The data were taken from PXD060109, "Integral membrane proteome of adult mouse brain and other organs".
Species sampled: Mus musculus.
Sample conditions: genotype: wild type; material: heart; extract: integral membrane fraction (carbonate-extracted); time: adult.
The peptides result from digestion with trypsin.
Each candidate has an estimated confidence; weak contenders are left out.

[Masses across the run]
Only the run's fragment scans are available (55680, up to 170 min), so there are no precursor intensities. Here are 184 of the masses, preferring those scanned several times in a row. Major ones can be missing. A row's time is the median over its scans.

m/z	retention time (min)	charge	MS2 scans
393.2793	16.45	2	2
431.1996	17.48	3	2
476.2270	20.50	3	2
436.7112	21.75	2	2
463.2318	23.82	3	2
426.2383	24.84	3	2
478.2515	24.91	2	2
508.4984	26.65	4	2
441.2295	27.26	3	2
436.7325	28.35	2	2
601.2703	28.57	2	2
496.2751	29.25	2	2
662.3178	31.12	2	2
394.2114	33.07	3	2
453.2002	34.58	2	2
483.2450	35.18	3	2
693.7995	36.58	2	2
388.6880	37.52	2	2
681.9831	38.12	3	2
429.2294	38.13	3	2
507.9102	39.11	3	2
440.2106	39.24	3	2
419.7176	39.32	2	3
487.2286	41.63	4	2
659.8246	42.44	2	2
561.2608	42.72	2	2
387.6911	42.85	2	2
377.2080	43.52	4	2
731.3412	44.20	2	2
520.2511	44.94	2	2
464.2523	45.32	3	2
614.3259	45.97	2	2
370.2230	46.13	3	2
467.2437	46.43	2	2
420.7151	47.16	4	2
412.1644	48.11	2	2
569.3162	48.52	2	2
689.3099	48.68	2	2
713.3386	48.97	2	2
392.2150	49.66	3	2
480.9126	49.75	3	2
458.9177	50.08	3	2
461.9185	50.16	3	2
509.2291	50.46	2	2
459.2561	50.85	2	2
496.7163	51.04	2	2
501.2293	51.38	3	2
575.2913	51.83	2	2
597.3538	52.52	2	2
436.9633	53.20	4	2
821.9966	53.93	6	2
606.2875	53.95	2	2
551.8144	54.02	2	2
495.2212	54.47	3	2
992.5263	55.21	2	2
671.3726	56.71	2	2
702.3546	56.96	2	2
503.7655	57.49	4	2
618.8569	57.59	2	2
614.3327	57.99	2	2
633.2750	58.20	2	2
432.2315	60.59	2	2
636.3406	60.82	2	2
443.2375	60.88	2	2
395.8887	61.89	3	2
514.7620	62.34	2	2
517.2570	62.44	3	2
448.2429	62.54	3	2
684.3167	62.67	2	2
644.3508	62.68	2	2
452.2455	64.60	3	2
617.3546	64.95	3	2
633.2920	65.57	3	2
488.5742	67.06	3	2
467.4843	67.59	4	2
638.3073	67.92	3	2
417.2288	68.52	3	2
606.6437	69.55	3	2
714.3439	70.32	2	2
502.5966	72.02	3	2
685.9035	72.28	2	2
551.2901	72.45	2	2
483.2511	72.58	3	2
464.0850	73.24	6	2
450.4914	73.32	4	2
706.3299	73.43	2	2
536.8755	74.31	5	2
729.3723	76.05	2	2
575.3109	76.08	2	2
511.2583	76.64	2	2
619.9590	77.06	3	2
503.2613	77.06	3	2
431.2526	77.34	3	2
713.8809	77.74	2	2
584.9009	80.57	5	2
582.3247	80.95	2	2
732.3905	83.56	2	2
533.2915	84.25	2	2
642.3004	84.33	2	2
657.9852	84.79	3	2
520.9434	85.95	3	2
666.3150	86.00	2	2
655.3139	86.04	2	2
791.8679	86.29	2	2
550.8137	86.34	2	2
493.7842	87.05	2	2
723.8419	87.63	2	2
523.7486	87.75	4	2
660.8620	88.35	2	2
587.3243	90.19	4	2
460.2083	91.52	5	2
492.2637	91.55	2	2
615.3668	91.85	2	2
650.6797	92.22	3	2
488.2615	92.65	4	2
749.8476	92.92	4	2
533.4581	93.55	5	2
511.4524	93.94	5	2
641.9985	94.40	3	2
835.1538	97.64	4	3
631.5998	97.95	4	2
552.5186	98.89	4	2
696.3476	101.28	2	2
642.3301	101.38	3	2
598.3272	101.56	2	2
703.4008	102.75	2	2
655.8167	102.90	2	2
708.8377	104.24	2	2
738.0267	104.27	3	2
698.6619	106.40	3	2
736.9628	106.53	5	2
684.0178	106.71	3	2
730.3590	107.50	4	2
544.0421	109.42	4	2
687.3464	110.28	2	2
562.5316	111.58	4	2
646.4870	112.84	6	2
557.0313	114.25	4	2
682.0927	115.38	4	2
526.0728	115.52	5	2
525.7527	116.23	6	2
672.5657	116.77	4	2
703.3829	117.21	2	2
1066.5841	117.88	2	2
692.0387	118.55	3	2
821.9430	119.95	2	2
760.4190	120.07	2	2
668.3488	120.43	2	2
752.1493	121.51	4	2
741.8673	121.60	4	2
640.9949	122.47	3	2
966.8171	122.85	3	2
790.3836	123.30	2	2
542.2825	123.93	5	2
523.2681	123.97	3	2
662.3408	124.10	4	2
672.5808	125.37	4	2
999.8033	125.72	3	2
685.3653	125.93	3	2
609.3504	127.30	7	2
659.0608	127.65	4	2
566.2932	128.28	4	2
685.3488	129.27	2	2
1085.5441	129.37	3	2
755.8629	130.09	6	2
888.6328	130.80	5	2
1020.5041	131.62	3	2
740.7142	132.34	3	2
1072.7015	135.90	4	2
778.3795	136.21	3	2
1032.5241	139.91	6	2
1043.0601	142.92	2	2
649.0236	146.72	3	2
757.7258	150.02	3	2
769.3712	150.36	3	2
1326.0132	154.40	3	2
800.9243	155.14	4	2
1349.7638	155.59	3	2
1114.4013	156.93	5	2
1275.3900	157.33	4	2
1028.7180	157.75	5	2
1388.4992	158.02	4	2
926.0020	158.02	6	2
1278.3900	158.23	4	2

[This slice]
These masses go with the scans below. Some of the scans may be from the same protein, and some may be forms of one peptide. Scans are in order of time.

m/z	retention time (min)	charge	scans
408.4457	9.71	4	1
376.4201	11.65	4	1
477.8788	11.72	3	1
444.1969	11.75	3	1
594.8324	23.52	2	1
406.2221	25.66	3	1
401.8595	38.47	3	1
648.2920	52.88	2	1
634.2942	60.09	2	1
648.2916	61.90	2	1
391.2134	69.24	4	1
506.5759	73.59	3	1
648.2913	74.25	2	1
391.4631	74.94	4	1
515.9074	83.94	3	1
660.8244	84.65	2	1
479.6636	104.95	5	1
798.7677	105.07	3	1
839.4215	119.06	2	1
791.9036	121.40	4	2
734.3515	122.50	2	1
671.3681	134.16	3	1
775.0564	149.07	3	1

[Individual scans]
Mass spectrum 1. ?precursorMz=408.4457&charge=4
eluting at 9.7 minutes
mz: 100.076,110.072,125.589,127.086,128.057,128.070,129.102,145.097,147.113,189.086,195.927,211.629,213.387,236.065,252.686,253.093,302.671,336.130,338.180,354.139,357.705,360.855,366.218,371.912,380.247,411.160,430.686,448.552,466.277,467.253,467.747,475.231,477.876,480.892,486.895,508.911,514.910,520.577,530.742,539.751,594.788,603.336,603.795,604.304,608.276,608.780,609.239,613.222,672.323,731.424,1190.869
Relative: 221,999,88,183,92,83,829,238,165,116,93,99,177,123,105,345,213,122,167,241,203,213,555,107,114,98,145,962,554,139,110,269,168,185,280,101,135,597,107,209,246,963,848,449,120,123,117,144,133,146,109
Possible identities: {"ATDHGSESDKHYRK": "secure, 99%"}
Source protein: Dynamin-like GTPase OPA1, mitochondrial (Opa1, P58281)
Annotated peaks: 110.072: imm(H), 603.336: y4, 448.552: y11³⁺, 603.795: y10²⁺, 129.102: y1-H2O, 520.577: y13³⁺, 366.218: y5²⁺, 466.277: y3, 253.093: internal DH, 486.895: y12³⁺, 594.788: y10-H2O²⁺, 354.139: internal TDH, 145.097: a2, 357.705: y5-NH3²⁺, 147.113: y1, 731.424: y5, 467.253: y7²⁺, 672.323: y11²⁺, 336.130: internal TDH-H2O, 411.160: internal TDHG

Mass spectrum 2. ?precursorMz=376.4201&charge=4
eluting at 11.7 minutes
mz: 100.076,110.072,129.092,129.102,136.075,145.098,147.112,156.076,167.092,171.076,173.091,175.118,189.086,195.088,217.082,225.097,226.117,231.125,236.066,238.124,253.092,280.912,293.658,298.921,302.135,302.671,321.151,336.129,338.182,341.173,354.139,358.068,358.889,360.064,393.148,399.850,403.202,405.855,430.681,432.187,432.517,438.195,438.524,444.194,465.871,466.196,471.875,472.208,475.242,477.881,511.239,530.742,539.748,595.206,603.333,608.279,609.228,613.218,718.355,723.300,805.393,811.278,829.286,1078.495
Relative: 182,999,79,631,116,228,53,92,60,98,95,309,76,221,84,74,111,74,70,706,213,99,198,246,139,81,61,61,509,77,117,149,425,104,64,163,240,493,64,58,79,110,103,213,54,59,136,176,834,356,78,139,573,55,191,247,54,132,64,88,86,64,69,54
Against scan 1, the neutral mass is about 128.10 Da lighter. Shifted by that mass, divided by the ion's charge: scan 1's y3 to 338.182 (y2 here), y4 to 475.242 (y3 here), y5 to 603.333 (y4 here), y7²⁺ to 403.202 (y6²⁺ here), y10²⁺ to 539.748 (y9²⁺ here).
Possible identities: {"ATDHGSESDKHYR": "secure, 99%"}
Source protein: Dynamin-like GTPase OPA1, mitochondrial (Opa1, P58281)
Annotated peaks: 110.072: imm(H), 475.242: y3, 238.124: y3²⁺, 539.748: y9²⁺, 338.182: y2, 405.855: y10³⁺, 477.881: y12³⁺, 175.118: y1, 608.279: y10²⁺, 403.202: y6²⁺, 145.098: a2, 195.088: internal HG, 253.092: internal DH, 444.194: y11³⁺, 293.658: y4-NH3²⁺, 603.333: y4, 530.742: y9-H2O²⁺, 354.139: internal TDH, 136.075: imm(Y), 173.091: b2, 805.393: y6, 217.082: internal TD, 511.239: y8²⁺, 189.086: internal TD-CO, 225.097: internal DH-CO, 718.355: y5, 336.129: internal TDH-H2O, 321.151: y2-NH3, 167.092: internal HG-CO, 1078.495: y9

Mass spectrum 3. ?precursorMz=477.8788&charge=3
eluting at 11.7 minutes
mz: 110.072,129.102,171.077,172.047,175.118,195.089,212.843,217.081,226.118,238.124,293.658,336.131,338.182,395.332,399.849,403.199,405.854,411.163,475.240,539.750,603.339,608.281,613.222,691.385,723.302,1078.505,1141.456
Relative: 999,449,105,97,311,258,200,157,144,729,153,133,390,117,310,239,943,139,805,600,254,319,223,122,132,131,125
Compared with scan 2, the neutral mass is about 71.04 Da lighter. The peaks in common include that scan's y3, y3²⁺, y4, y6²⁺, y9, y9²⁺, y10²⁺ and y10³⁺.
Possible identities: {"TDHGSESDKHYR": "secure, 99%"}
Source protein: Dynamin-like GTPase OPA1, mitochondrial (Opa1, P58281)
Annotated peaks: 110.072: imm(H), 405.854: y10³⁺, 475.240: y3, 238.124: y3²⁺, 539.750: y9²⁺, 338.182: y2, 608.281: y10²⁺, 175.118: y1, 195.089: internal HG, 603.339: y4, 403.199: y6²⁺, 217.081: b2, 293.658: y4-NH3²⁺, 411.163: b4, 336.131: b3-H2O, 1078.505: y9

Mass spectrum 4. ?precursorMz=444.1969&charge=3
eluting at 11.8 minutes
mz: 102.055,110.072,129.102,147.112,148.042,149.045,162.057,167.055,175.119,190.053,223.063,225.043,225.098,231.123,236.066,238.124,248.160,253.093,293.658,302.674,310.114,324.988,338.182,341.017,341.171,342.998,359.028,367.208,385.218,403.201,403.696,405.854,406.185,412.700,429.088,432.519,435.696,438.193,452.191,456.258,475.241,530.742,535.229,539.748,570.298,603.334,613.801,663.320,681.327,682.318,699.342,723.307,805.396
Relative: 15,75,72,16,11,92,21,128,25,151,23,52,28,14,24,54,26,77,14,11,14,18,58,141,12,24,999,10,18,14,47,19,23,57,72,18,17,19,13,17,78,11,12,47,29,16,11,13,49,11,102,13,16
Relative to scan 3, the neutral mass is about 101.05 Da lighter. Shared peaks include scan 3's y1, y2, y3, y3²⁺, y4, y6²⁺, y9²⁺ and y10³⁺. Shifted by that mass: that scan's b4 to 310.114 (b3 here).
Possible identities: {"DHGSESDKHYR": "secure, 99%"}
Source protein: Dynamin-like GTPase OPA1, mitochondrial (Opa1, P58281)
Annotated peaks: 475.241: y3, 253.093: b2, 110.072: imm(H), 338.182: y2, 238.124: y3²⁺, 539.748: y9²⁺, 225.098: a2, 175.119: y1, 438.193: parent-H2O³⁺, 405.854: y10³⁺, 603.334: y4, 805.396: y6, 102.055: imm(E), 293.658: y4-NH3²⁺, 310.114: b3, 403.201: y6²⁺, 530.742: y9-H2O²⁺

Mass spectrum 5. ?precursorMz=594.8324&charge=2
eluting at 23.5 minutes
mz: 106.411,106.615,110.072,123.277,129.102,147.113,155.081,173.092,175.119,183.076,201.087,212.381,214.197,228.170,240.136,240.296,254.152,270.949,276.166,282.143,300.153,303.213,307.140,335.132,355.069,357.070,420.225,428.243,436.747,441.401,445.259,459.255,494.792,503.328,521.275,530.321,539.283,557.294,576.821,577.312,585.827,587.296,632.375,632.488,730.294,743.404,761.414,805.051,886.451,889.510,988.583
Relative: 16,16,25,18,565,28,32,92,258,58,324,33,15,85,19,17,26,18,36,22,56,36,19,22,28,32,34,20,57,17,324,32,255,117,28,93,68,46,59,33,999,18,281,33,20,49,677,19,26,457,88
Possible identities: {"EAVKEESIKR": "secure, 99%"}
Source protein: Dynamin-like GTPase OPA1, mitochondrial (Opa1, P58281)
Annotated peaks: 585.827: parent-H2O²⁺, 761.414: y6, 889.510: y7, 201.087: b2, 445.259: y7²⁺, 632.375: y5, 175.119: y1, 494.792: y8²⁺, 503.328: y4, 530.321: y9²⁺, 173.092: a2, 988.583: y8, 228.170: internal VK, 539.283: b5-H2O, 183.076: b2-H2O, 436.747: y7-NH3²⁺, 300.153: b3, 743.404: y6-H2O, 557.294: b5, 303.213: y2, 886.451: b8, 282.143: b3-H2O, 428.243: b4

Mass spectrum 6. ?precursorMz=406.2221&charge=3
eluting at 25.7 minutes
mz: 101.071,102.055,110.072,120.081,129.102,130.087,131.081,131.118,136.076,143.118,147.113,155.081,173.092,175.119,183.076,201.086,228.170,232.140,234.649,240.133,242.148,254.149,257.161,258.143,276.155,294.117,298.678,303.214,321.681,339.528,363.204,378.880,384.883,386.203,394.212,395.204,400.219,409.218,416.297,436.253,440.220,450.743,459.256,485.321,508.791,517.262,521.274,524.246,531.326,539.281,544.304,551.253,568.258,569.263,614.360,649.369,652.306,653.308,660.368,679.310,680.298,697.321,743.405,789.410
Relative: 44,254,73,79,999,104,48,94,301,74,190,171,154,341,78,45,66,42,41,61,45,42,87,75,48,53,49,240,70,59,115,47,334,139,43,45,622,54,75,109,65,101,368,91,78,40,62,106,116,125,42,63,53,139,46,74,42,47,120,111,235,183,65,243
Compared with scan 5, the neutral mass is about 27.99 Da heavier. Recurring here: that scan's b2, y1 and y2. Shifted by that mass, divided by the ion's charge: scan 5's y4 to 531.326, y5 to 660.368, y6 to 789.410, y7²⁺ to 459.256, y8²⁺ to 508.791.
Possible identities: {"EAVKEES(+27.99)IKR": "probable, 90%"}
Source protein: Dynamin-like GTPase OPA1, mitochondrial (Opa1, P58281)
Annotated peaks: 400.219: parent-H2O³⁺, 459.256: y7²⁺, 175.119: y1, 102.055: a1, 789.410: y6, 303.214: y2, 173.092: a2, 386.203: y6-H2O²⁺, 539.281: b5-H2O, 660.368: y5, 531.326: y4, 450.743: y7-NH3²⁺, 257.161: y4-H2O²⁺, 183.076: b2-H2O, 508.791: y8²⁺, 258.143: internal KE, 416.297: y3, 321.681: y5-H2O²⁺, 228.170: internal VK, 240.133: internal KE-H2O, 339.528: y8³⁺, 395.204: y6²⁺, 201.086: b2, 544.304: y9²⁺

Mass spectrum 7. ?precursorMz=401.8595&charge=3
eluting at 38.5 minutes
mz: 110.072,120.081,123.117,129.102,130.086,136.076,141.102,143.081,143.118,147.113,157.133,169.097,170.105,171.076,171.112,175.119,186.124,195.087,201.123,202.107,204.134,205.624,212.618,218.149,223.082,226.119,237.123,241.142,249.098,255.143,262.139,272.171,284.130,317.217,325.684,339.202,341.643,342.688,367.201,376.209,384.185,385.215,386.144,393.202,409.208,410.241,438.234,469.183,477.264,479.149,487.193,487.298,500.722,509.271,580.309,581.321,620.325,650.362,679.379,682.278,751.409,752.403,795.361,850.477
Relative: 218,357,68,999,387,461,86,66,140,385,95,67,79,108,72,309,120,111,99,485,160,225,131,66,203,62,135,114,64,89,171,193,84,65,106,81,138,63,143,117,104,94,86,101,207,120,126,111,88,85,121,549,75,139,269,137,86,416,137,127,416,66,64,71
Possible identities: {"GKEHDDIFDK": "secure, 99%"}
Source protein: Dynamin-like GTPase OPA1, mitochondrial (Opa1, P58281)
Annotated peaks: 129.102: y1-H2O, 130.086: y1-NH3, 147.113: y1, 120.081: imm(F), 110.072: imm(H), 409.208: y3, 262.139: y2, 341.643: b6²⁺, 682.278: b6, 186.124: b2, 284.130: b5²⁺, 500.722: y8-H2O²⁺, 169.097: b2-NH3, 795.361: b7

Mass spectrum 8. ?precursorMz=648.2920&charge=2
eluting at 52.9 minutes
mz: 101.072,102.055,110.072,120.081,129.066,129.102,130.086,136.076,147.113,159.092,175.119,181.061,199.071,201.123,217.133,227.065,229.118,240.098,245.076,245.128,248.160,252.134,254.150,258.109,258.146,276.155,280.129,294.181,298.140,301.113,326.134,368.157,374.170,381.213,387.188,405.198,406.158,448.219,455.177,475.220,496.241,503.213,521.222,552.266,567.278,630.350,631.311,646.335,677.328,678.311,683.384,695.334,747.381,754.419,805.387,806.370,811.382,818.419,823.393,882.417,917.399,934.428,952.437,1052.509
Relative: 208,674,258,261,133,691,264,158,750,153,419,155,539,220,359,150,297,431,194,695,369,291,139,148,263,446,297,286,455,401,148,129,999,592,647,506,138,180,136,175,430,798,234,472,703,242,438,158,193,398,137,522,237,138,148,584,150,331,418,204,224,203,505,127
Possible identities: {"ES(+27.99)VEQQADSFK": "uncertain, 55%", "(+27.99)-ESVEQQADSFK": "outside chance, 30%", "other": "outside chance, 15%"}
Source protein: Dynamin-like GTPase OPA1, mitochondrial (Opa1, P58281)
Annotated peaks (top candidate): 147.113: y1, 567.278: y5, 129.102: y1-H2O, 102.055: a1, 381.213: y3, 806.370: y7-NH3, 695.334: y6, 952.437: y8, 496.241: y4, 823.393: y7, 678.311: y6-NH3, 294.181: y2, 130.086: y1-NH3, 120.081: imm(F), 101.072: imm(Q), 934.428: y8-H2O, 245.076: b2, 677.328: y6-H2O, 227.065: b2-H2O, 805.387: y7-H2O, 326.134: b3-H2O, 455.177: b4-H2O

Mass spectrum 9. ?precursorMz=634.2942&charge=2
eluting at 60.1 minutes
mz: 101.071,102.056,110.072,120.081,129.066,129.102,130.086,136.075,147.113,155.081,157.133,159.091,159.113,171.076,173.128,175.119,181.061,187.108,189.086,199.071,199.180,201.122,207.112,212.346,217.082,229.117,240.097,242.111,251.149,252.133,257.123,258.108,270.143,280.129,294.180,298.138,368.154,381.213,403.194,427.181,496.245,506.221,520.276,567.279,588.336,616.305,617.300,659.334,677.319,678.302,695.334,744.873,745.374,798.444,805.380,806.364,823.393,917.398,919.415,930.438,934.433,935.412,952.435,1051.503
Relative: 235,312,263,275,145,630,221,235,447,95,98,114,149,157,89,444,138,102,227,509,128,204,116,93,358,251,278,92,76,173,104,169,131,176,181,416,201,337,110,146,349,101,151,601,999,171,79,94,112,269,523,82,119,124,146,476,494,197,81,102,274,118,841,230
Possible identities: {"ESVEQQADSFK": "secure, 99%"}
Source protein: Dynamin-like GTPase OPA1, mitochondrial (Opa1, P58281)
Annotated peaks: 952.435: y8, 129.102: y1-H2O, 567.279: y5, 695.334: y6, 199.071: b2-H2O, 823.393: y7, 806.364: y7-NH3, 147.113: y1, 298.138: b3-H2O, 217.082: b2, 381.213: y3, 102.056: a1, 240.097: internal EQ-H2O, 120.081: imm(F), 934.433: y8-H2O, 678.302: y6-NH3, 229.117: internal VE, 101.071: imm(Q), 1051.503: y9, 189.086: a2, 130.086: y1-NH3, 201.122: internal VE-CO, 294.180: y2, 258.108: internal EQ, 159.113: internal SV-CO, 427.181: b4-H2O, 805.380: y7-H2O, 935.412: y8-NH3, 677.319: y6-H2O, 403.194: y7-H2O²⁺, 257.123: internal QQ, 187.108: internal SV

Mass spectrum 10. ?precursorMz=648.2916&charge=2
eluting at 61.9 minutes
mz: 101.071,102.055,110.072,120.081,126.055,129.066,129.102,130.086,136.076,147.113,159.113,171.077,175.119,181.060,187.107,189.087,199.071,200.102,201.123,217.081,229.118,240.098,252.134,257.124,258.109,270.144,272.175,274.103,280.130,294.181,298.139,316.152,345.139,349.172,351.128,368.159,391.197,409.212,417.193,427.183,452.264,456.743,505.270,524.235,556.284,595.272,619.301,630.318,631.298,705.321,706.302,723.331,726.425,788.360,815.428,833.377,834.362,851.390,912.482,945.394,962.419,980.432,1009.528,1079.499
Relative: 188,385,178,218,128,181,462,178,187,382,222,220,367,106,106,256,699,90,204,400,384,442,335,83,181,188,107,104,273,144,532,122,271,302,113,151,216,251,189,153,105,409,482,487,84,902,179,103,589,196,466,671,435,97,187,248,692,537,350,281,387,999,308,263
Compared with scan 9, the neutral mass is about 27.99 Da heavier. Shared peaks include that scan's b2, y1 and y2. Moved by the same mass: scan 9's y3 to 409.212, y5 to 595.272, y6 to 723.331, y7 to 851.390, y8 to 980.432.
Possible identities: {"ESVEQQADS(+27.99)FK": "probable, 90%"}
Source protein: Dynamin-like GTPase OPA1, mitochondrial (Opa1, P58281)
Annotated peaks: 980.432: y8, 595.272: y5, 199.071: b2-H2O, 834.362: y7-NH3, 723.331: y6, 851.390: y7, 298.139: y5²⁺, 524.235: y4, 706.302: y6-NH3, 129.102: y1-H2O, 240.098: internal EQ-H2O, 217.081: b2, 962.419: y8-H2O, 102.055: a1, 229.118: internal VE, 147.113: y1, 1079.499: y9, 189.087: a2, 409.212: y3, 833.377: y7-H2O, 159.113: internal SV-CO, 120.081: imm(F), 391.197: y3-H2O, 201.123: internal VE-CO, 705.321: y6-H2O, 417.193: y7-H2O²⁺, 101.071: imm(Q), 258.109: internal EQ, 130.086: y1-NH3, 427.183: b4-H2O, 294.181: y2, 316.152: b3, 187.107: internal SV, 200.102: internal QA, 257.124: internal QQ

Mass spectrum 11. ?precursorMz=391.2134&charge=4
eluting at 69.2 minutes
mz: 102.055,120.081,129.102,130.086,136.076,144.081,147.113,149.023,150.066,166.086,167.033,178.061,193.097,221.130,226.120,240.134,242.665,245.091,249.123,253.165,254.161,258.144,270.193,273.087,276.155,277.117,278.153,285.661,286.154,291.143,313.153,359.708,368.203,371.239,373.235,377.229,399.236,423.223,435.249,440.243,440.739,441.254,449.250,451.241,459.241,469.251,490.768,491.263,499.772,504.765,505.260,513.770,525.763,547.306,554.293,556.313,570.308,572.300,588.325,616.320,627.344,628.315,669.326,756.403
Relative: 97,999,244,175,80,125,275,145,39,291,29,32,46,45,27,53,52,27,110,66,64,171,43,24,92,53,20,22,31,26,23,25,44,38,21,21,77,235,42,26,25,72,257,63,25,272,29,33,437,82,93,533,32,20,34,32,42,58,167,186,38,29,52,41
Possible identities: {"LRELDRNELFEK": "secure, 99%"}
Source protein: Dynamin-like GTPase OPA1, mitochondrial (Opa1, P58281)
Annotated peaks: 120.081: imm(F), 513.770: b8²⁺, 147.113: y1, 449.250: b7²⁺, 129.102: y1-H2O, 423.223: y3, 130.086: y1-NH3, 258.144: y2-H2O, 249.123: internal FE-CO, 102.055: imm(E), 505.260: b8-NH3²⁺, 276.155: y2, 504.765: b8-H2O²⁺, 399.236: b3, 253.165: b2-NH3, 277.117: internal FE, 270.193: b2, 570.308: b9²⁺, 627.344: b5, 371.239: a3, 525.763: y8²⁺, 440.243: b7-H2O²⁺, 440.739: b7-NH3²⁺, 459.241: y7-H2O²⁺

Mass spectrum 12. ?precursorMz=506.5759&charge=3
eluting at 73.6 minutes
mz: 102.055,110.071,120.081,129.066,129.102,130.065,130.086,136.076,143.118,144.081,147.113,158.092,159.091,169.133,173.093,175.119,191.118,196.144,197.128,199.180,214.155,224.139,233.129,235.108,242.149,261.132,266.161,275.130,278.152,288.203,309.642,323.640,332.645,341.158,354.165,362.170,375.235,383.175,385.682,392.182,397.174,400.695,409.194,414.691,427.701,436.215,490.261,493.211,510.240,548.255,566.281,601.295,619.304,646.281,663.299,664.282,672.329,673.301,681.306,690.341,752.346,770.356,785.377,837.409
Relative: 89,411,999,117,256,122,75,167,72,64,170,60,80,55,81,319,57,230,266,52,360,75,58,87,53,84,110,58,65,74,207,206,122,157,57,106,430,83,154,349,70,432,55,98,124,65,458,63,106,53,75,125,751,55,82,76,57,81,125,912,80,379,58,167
Possible identities: {"HKWNDFAEDSLR": "secure, 99%"}
Source protein: Dynamin-like GTPase OPA1, mitochondrial (Opa1, P58281)
Annotated peaks: 120.081: imm(F), 690.341: y6, 619.304: y5, 490.261: y4, 375.235: y3, 110.071: imm(H), 175.119: y1, 837.409: y7, 341.158: b5²⁺, 601.295: y5-H2O, 681.306: b5, 332.645: b5-NH3²⁺, 266.161: b2, 414.691: b6²⁺, 102.055: imm(E), 663.299: b5-H2O, 159.091: imm(W), 664.282: b5-NH3, 566.281: b4, 288.203: y2, 158.092: y1-NH3, 275.130: b4-NH3²⁺, 672.329: y6-H2O

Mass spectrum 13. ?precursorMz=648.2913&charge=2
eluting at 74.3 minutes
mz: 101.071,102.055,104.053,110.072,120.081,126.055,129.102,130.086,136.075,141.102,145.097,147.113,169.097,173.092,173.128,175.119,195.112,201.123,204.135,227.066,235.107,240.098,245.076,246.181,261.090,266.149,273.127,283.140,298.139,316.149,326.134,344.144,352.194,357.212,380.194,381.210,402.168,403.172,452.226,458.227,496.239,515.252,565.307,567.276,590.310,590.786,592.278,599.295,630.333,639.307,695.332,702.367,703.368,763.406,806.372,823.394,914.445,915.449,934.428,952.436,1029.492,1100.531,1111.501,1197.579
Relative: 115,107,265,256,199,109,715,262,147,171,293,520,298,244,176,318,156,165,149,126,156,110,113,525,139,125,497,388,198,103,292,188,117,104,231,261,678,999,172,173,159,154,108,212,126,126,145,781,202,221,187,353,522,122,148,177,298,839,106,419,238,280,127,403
Against scan 9, this peptide measures about 27.99 Da heavier. The peaks in common include that scan's y1, y3, y5, y6, y7 and y8. Shifted by that mass: scan 9's b2 to 245.076.
Possible identities: {"ES(+27.99)VEQQADSFK": "favoured, 65%", "(+27.99)-ESVEQQADSFK": "outside chance, 25%"}
Source protein: Dynamin-like GTPase OPA1, mitochondrial (Opa1, P58281)
Annotated peaks (top candidate): 129.102: y1-H2O, 147.113: y1, 952.436: y8, 326.134: b3-H2O, 130.086: y1-NH3, 381.210: y3, 567.276: y5, 120.081: imm(F), 344.144: b3, 695.332: y6, 823.394: y7, 496.239: y4, 806.372: y7-NH3, 227.066: b2-H2O, 101.071: imm(Q), 245.076: b2, 102.055: a1, 934.428: y8-H2O, 316.149: a3

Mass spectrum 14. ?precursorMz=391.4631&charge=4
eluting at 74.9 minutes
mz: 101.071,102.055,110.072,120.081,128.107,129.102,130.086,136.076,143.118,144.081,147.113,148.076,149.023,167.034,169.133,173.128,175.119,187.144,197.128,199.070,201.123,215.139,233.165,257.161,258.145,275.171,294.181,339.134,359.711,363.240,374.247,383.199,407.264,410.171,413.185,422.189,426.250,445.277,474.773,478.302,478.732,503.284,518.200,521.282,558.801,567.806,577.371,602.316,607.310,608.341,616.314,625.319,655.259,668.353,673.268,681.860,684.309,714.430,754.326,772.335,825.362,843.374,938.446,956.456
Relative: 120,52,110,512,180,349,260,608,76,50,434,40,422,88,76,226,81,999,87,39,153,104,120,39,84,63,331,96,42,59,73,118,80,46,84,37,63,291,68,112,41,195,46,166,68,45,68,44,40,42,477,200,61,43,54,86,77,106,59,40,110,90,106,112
Possible identities: {"VTLS(+27.99)EGPHHVALFK": "probable, 90%"}
Source protein: Dynamin-like GTPase OPA1, mitochondrial (Opa1, P58281)
Annotated peaks: 120.081: imm(F), 616.314: y11-H2O²⁺, 147.113: y1, 129.102: y1-H2O, 294.181: y2, 130.086: y1-NH3, 173.128: a2, 625.319: y11²⁺, 503.284: y9²⁺, 201.123: b2, 478.302: y4, 110.072: imm(H), 714.430: y6, 681.860: y12²⁺, 407.264: y3, 558.801: y10-H2O²⁺, 474.773: y8²⁺, 577.371: y5, 426.250: y7²⁺, 102.055: imm(E), 567.806: y10²⁺

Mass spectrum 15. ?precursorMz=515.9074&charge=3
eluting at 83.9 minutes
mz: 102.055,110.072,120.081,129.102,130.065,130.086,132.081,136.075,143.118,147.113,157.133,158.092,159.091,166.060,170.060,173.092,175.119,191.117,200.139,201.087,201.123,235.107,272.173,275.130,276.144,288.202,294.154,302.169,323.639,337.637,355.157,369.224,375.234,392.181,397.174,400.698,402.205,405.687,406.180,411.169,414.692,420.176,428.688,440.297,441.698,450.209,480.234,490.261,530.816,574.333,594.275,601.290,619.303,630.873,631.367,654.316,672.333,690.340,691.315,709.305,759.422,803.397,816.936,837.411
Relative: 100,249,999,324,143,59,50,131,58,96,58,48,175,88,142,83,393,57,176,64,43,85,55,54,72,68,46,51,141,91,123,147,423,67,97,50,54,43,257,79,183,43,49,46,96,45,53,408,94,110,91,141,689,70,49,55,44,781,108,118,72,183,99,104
Relative to scan 12, the neutral mass is about 27.99 Da heavier. The peaks in common include scan 12's y1, y2, y3, y4, y5, y6 and y7. Shifted by that mass, divided by the ion's charge: that scan's b2 to 294.154, b4 to 594.275, b5 to 709.305, b5²⁺ to 355.157, b6²⁺ to 428.688.
Possible identities: {"(+27.99)-HKWNDFAEDSLR": "probable, 85%", "other": "outside chance, 15%"}
Source protein: Dynamin-like GTPase OPA1, mitochondrial (Opa1, P58281)
Annotated peaks: 120.081: imm(F), 690.340: y6, 619.303: y5, 375.234: y3, 490.261: y4, 175.119: y1, 110.072: imm(H), 159.091: imm(W), 601.290: y5-H2O, 355.157: b5²⁺, 709.305: b5, 837.411: y7, 102.055: imm(E), 594.275: b4, 166.060: b1, 173.092: internal AE-CO, 276.144: b2-H2O, 288.202: y2, 201.087: internal AE, 480.234: b3, 428.688: b6²⁺, 158.092: y1-NH3, 294.154: b2, 672.333: y6-H2O, 201.123: internal SL, 420.176: b6-NH3²⁺

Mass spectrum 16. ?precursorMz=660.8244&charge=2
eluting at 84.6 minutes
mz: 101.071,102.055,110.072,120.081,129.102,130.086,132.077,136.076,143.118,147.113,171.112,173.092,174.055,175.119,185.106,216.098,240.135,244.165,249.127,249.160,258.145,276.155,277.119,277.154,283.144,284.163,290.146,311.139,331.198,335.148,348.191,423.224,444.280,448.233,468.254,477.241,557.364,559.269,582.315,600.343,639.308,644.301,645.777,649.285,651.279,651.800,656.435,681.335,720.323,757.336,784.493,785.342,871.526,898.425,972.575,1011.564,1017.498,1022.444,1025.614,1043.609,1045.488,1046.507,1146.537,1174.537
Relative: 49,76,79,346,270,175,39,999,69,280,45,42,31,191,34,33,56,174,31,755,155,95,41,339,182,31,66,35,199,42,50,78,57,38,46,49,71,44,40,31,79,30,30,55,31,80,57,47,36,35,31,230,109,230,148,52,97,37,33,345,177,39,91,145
Compared with scan 11, this peptide measures about 241.19 Da lighter. Shared peaks include that scan's y1, y2 and y3.
Possible identities: {"(+27.99)-ELDRNELFEK": "favoured, 75%", "other": "outside chance, 25%"}
Source protein: Dynamin-like GTPase OPA1, mitochondrial (Opa1, P58281), if the peptide is right
Annotated peaks: 120.081: imm(F), 147.113: y1, 129.102: y1-H2O, 898.425: b7, 785.342: b6, 1045.488: b8, 130.086: y1-NH3, 258.145: y2-H2O, 1174.537: b9, 1017.498: a8, 276.155: y2, 1146.537: a9, 423.224: y3, 102.055: imm(E), 468.254: y7²⁺

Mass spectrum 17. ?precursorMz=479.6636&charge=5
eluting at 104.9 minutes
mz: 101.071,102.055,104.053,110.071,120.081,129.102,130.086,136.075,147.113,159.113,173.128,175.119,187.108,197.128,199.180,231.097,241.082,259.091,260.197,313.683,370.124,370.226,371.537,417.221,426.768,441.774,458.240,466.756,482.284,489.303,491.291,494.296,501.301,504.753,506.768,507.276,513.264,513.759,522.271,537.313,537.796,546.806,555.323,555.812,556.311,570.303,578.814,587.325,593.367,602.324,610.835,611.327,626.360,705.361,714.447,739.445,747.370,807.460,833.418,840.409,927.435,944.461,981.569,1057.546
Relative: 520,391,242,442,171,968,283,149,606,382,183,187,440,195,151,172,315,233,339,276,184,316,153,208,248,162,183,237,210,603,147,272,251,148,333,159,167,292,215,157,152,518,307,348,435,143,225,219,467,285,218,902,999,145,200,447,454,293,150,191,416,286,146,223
Possible identities: {"VSDKEKIDQLQEELLHTQLK": "secure, 99%"}
Source protein: Dynamin-like GTPase OPA1, mitochondrial (Opa1, P58281)
Annotated peaks: 626.360: y5, 129.102: y1-H2O, 611.327: y10-NH3²⁺, 147.113: y1, 489.303: y4, 101.071: imm(Q), 546.806: y9-H2O²⁺, 739.445: y6, 110.071: imm(H), 187.108: b2, 556.311: y9²⁺ M+1, 102.055: imm(E), 159.113: a2, 555.812: y9²⁺, 260.197: y2, 370.226: y6²⁺, 241.082: internal EE-H2O, 513.759: b9-NH3²⁺, 130.086: y1-NH3, 313.683: y5²⁺, 426.768: y7²⁺, 259.091: internal EE, 578.814: b10²⁺, 610.835: y10-H2O²⁺, 522.271: b9²⁺, 482.284: y8-H2O²⁺, 458.240: b8²⁺, 231.097: internal EE-CO, 513.264: b9-H2O²⁺, 491.291: y8²⁺, 981.569: y8, 570.303: b10-NH3²⁺

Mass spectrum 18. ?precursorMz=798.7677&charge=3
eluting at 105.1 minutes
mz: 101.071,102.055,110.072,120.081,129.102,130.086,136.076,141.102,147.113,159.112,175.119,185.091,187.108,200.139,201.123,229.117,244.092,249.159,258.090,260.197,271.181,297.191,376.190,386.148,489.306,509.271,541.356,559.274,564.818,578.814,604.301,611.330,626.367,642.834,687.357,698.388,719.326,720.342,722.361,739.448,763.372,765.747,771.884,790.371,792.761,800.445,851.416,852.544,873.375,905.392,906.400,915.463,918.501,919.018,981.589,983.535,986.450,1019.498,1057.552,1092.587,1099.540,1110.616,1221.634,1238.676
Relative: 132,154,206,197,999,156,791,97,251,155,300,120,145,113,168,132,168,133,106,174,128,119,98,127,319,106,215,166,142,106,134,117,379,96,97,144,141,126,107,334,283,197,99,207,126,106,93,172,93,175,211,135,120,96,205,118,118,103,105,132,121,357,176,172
Same neutral mass as scan 17, at another charge and at about the same time. Shared peaks include scan 17's b2, b10²⁺, y1, y2, y4, y5, y6 and y8.
Possible identities: {"VSDKEKIDQLQEELLHTQLK": "secure, 99%"}
Source protein: Dynamin-like GTPase OPA1, mitochondrial (Opa1, P58281)
Annotated peaks: 129.102: y1-H2O, 626.367: y5, 1110.616: y9, 739.448: y6, 489.306: y4, 763.372: b13-NH3²⁺, 147.113: y1, 110.072: imm(H), 981.589: y8, 765.747: y19³⁺, 1221.634: y10-NH3, 260.197: y2, 852.544: y7, 1238.676: y10, 201.123: internal ID-CO, 244.092: internal DQ, 559.274: b5, 130.086: y1-NH3, 159.112: a2, 102.055: imm(E), 187.108: b2, 698.388: y17³⁺, 915.463: b8, 229.117: internal ID, 1092.587: y9-H2O, 101.071: imm(Q), 792.761: parent-H2O³⁺, 918.501: y15²⁺, 611.330: y10-NH3²⁺, 800.445: b7, 578.814: b10²⁺, 771.884: b13²⁺, 687.357: b6, 642.834: b11²⁺

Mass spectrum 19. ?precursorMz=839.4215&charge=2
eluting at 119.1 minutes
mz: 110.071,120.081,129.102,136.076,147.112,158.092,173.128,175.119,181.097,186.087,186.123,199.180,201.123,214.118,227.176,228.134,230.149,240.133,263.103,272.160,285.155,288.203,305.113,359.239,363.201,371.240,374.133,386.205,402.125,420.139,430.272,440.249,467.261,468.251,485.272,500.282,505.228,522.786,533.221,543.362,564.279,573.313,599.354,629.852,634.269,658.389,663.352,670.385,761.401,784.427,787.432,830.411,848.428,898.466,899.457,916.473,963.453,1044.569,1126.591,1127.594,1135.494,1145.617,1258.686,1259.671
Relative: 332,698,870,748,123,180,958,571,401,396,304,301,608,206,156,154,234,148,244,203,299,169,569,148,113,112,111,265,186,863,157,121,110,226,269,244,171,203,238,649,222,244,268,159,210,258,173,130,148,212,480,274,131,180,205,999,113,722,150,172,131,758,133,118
Possible identities: {"(+27.99)-EFDLTKEEDLAALR": "probable, 90%"}
Source protein: Dynamin-like GTPase OPA1, mitochondrial (Opa1, P58281)
Annotated peaks: 916.473: y8, 420.139: b3, 1145.617: y10, 1044.569: y9, 120.081: imm(F), 543.362: y5, 175.119: y1, 305.113: b2, 787.432: y7, 830.411: parent-H2O²⁺, 658.389: y6, 573.313: y10²⁺, 263.103: internal FD, 533.221: b4, 230.149: internal TK, 634.269: b5, 899.457: y8-NH3, 522.786: y9²⁺, 402.125: b3-H2O, 898.466: y8-H2O, 158.092: y1-NH3, 1127.594: y10-H2O, 505.228: a4, 288.203: y2, 629.852: y11²⁺, 430.272: y4, 359.239: y3, 1258.686: y11, 1135.494: b9

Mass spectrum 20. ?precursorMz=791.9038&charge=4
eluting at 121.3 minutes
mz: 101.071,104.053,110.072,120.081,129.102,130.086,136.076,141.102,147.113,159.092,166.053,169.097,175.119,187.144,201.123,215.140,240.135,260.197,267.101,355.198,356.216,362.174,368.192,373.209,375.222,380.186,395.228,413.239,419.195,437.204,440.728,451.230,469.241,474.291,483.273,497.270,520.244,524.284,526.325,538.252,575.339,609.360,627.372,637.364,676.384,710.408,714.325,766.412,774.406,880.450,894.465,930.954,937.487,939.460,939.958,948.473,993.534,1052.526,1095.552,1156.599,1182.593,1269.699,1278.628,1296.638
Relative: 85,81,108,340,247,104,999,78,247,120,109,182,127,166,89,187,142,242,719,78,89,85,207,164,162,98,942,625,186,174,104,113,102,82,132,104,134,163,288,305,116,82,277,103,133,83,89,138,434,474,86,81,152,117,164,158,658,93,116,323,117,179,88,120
Possible identities: {"VSTHVIENIYLPAAQTMNSGTFNTTVDIK": "secure, 99%"}
Source protein: Dynamin-like GTPase OPA1, mitochondrial (Opa1, P58281)
Annotated peaks: 136.076: imm(Y), 993.534: b9, 880.450: b8, 120.081: imm(F), 1156.599: b10, 147.113: y1, 129.102: y1-H2O, 260.197: y2, 368.192: internal PAAQ, 169.097: b2-H2O, 1269.699: b11, 939.958: y18-NH3²⁺, 524.284: b5, 375.222: y3, 948.473: y18²⁺, 937.487: y8, 240.135: internal PAA, 766.412: b7, 676.384: y6, 1296.638: y12, 1182.593: y11, 939.460: y18-H2O²⁺, 575.339: y5, 1095.552: y10, 110.072: imm(H), 440.728: b8²⁺, 497.270: b9²⁺, 130.086: y1-NH3, 637.364: b6, 469.241: internal PAAQT, 201.123: internal TV, 1278.628: y12-H2O, 101.071: imm(Q), 474.291: y4, 104.053: imm(M)

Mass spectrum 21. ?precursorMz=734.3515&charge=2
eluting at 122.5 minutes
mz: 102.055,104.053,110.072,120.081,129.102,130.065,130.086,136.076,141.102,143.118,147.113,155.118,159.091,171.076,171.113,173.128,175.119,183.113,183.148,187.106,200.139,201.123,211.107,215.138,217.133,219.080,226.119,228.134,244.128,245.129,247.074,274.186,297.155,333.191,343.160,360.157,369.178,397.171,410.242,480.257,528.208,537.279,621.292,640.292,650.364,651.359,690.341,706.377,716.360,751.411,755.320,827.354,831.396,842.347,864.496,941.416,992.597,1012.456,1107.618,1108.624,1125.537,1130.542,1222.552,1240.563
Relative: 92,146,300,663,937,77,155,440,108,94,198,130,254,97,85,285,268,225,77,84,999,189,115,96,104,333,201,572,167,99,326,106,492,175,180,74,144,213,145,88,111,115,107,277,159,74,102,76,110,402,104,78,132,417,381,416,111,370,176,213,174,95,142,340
Possible identities: {"NLS(+27.99)LAVSDC(+57.02)FWK": "probable, 90%"}
Source protein: Dynamin-like GTPase OPA1, mitochondrial (Opa1, P58281)
Annotated peaks: 200.139: a2, 129.102: y1-H2O, 120.081: imm(F), 228.134: b2, 842.347: y6, 941.416: y7, 1012.456: y8, 1240.563: y10, 640.292: y4, 159.091: imm(W), 147.113: y1, 343.160: b3, 333.191: y2, 1125.537: y9, 130.086: y1-NH3, 1222.552: y10-H2O, 211.107: b2-NH3, 755.320: y5, 480.257: y3

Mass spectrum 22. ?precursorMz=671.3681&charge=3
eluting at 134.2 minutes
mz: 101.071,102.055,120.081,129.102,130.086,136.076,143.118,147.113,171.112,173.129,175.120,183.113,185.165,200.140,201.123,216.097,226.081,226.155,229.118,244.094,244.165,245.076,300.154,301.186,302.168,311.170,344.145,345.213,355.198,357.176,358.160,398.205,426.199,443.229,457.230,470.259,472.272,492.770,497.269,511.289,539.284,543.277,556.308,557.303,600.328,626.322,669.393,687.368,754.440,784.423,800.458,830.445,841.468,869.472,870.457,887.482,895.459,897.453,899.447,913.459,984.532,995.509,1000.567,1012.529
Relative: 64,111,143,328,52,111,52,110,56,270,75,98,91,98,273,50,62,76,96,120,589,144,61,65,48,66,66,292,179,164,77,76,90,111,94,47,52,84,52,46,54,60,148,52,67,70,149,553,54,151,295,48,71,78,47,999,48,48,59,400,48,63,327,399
Possible identities: unidentified

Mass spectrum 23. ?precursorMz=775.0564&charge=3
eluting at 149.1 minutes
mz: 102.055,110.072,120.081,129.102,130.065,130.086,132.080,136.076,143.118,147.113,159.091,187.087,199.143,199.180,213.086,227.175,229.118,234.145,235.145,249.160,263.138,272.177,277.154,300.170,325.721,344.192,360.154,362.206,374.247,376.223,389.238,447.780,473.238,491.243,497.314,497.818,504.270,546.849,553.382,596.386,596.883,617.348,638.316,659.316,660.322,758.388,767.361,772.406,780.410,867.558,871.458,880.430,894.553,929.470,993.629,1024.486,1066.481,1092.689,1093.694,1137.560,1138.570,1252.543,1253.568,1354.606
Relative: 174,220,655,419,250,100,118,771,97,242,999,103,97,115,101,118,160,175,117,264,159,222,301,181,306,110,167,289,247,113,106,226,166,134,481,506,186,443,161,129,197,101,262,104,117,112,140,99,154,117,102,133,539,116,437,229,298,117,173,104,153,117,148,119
Possible identities: {"WIVPDFIWEIDEYIDLEK": "secure, 99%"}
Source protein: Dynamin-like GTPase OPA1, mitochondrial (Opa1, P58281)
Annotated peaks: 159.091: imm(W), 136.076: imm(Y), 120.081: imm(F), 129.102: y1-H2O, 147.113: y1, 1024.486: y8, 272.177: a2, 504.270: y4, 300.170: b2, 102.055: imm(E), 360.154: internal PDF, 473.238: internal PDFI, 780.410: y6, 758.388: b6, 389.238: y3, 659.316: internal PDFIW, 1137.560: y9, 871.458: b7, 617.348: y5, 130.086: y1-NH3

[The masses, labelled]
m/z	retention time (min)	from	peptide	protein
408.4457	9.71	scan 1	ATDHGSESDKHYRK	Opa1
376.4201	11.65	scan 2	ATDHGSESDKHYR	Opa1
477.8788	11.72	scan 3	TDHGSESDKHYR	Opa1
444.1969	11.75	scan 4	DHGSESDKHYR	Opa1
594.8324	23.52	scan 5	EAVKEESIKR	Opa1
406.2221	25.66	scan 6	EAVKEES(+27.99)IKR	Opa1
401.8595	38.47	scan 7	GKEHDDIFDK	Opa1
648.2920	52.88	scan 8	ES(+27.99)VEQQADSFK (site uncertain)	Opa1
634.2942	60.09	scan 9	ESVEQQADSFK	Opa1
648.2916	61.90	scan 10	ESVEQQADS(+27.99)FK	Opa1
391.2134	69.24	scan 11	LRELDRNELFEK	Opa1
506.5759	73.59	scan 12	HKWNDFAEDSLR	Opa1
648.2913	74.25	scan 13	ES(+27.99)VEQQADSFK (site uncertain)	Opa1
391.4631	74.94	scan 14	VTLS(+27.99)EGPHHVALFK	Opa1
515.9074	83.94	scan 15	(+27.99)-HKWNDFAEDSLR	Opa1
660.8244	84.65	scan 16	(+27.99)-ELDRNELFEK (uncertain)	Opa1, if the peptide is right
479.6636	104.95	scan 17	VSDKEKIDQLQEELLHTQLK	Opa1
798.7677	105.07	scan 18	VSDKEKIDQLQEELLHTQLK	Opa1
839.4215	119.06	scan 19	(+27.99)-EFDLTKEEDLAALR	Opa1
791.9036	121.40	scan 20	VSTHVIENIYLPAAQTMNSGTFNTTVDIK	Opa1
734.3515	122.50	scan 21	NLS(+27.99)LAVSDC(+57.02)FWK	Opa1
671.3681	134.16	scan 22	unassigned	-
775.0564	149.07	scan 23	WIVPDFIWEIDEYIDLEK	Opa1

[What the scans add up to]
- Scans 1, 2, 3, 4, 5, 6, 7, 8, 9, 10, 11, 12, 13, 14, 15, 17, 18, 19, 20, 21 and 23: 15 peptides of Dynamin-like GTPase OPA1, mitochondrial (Opa1, P58281). These scans cover residues 134-151, 195-228, 329-342, 347-360, 543-554, 558-568, 585-596, 628-656, 690-699 and 702-723 of its 960 residues. Scan 16 may belong here too.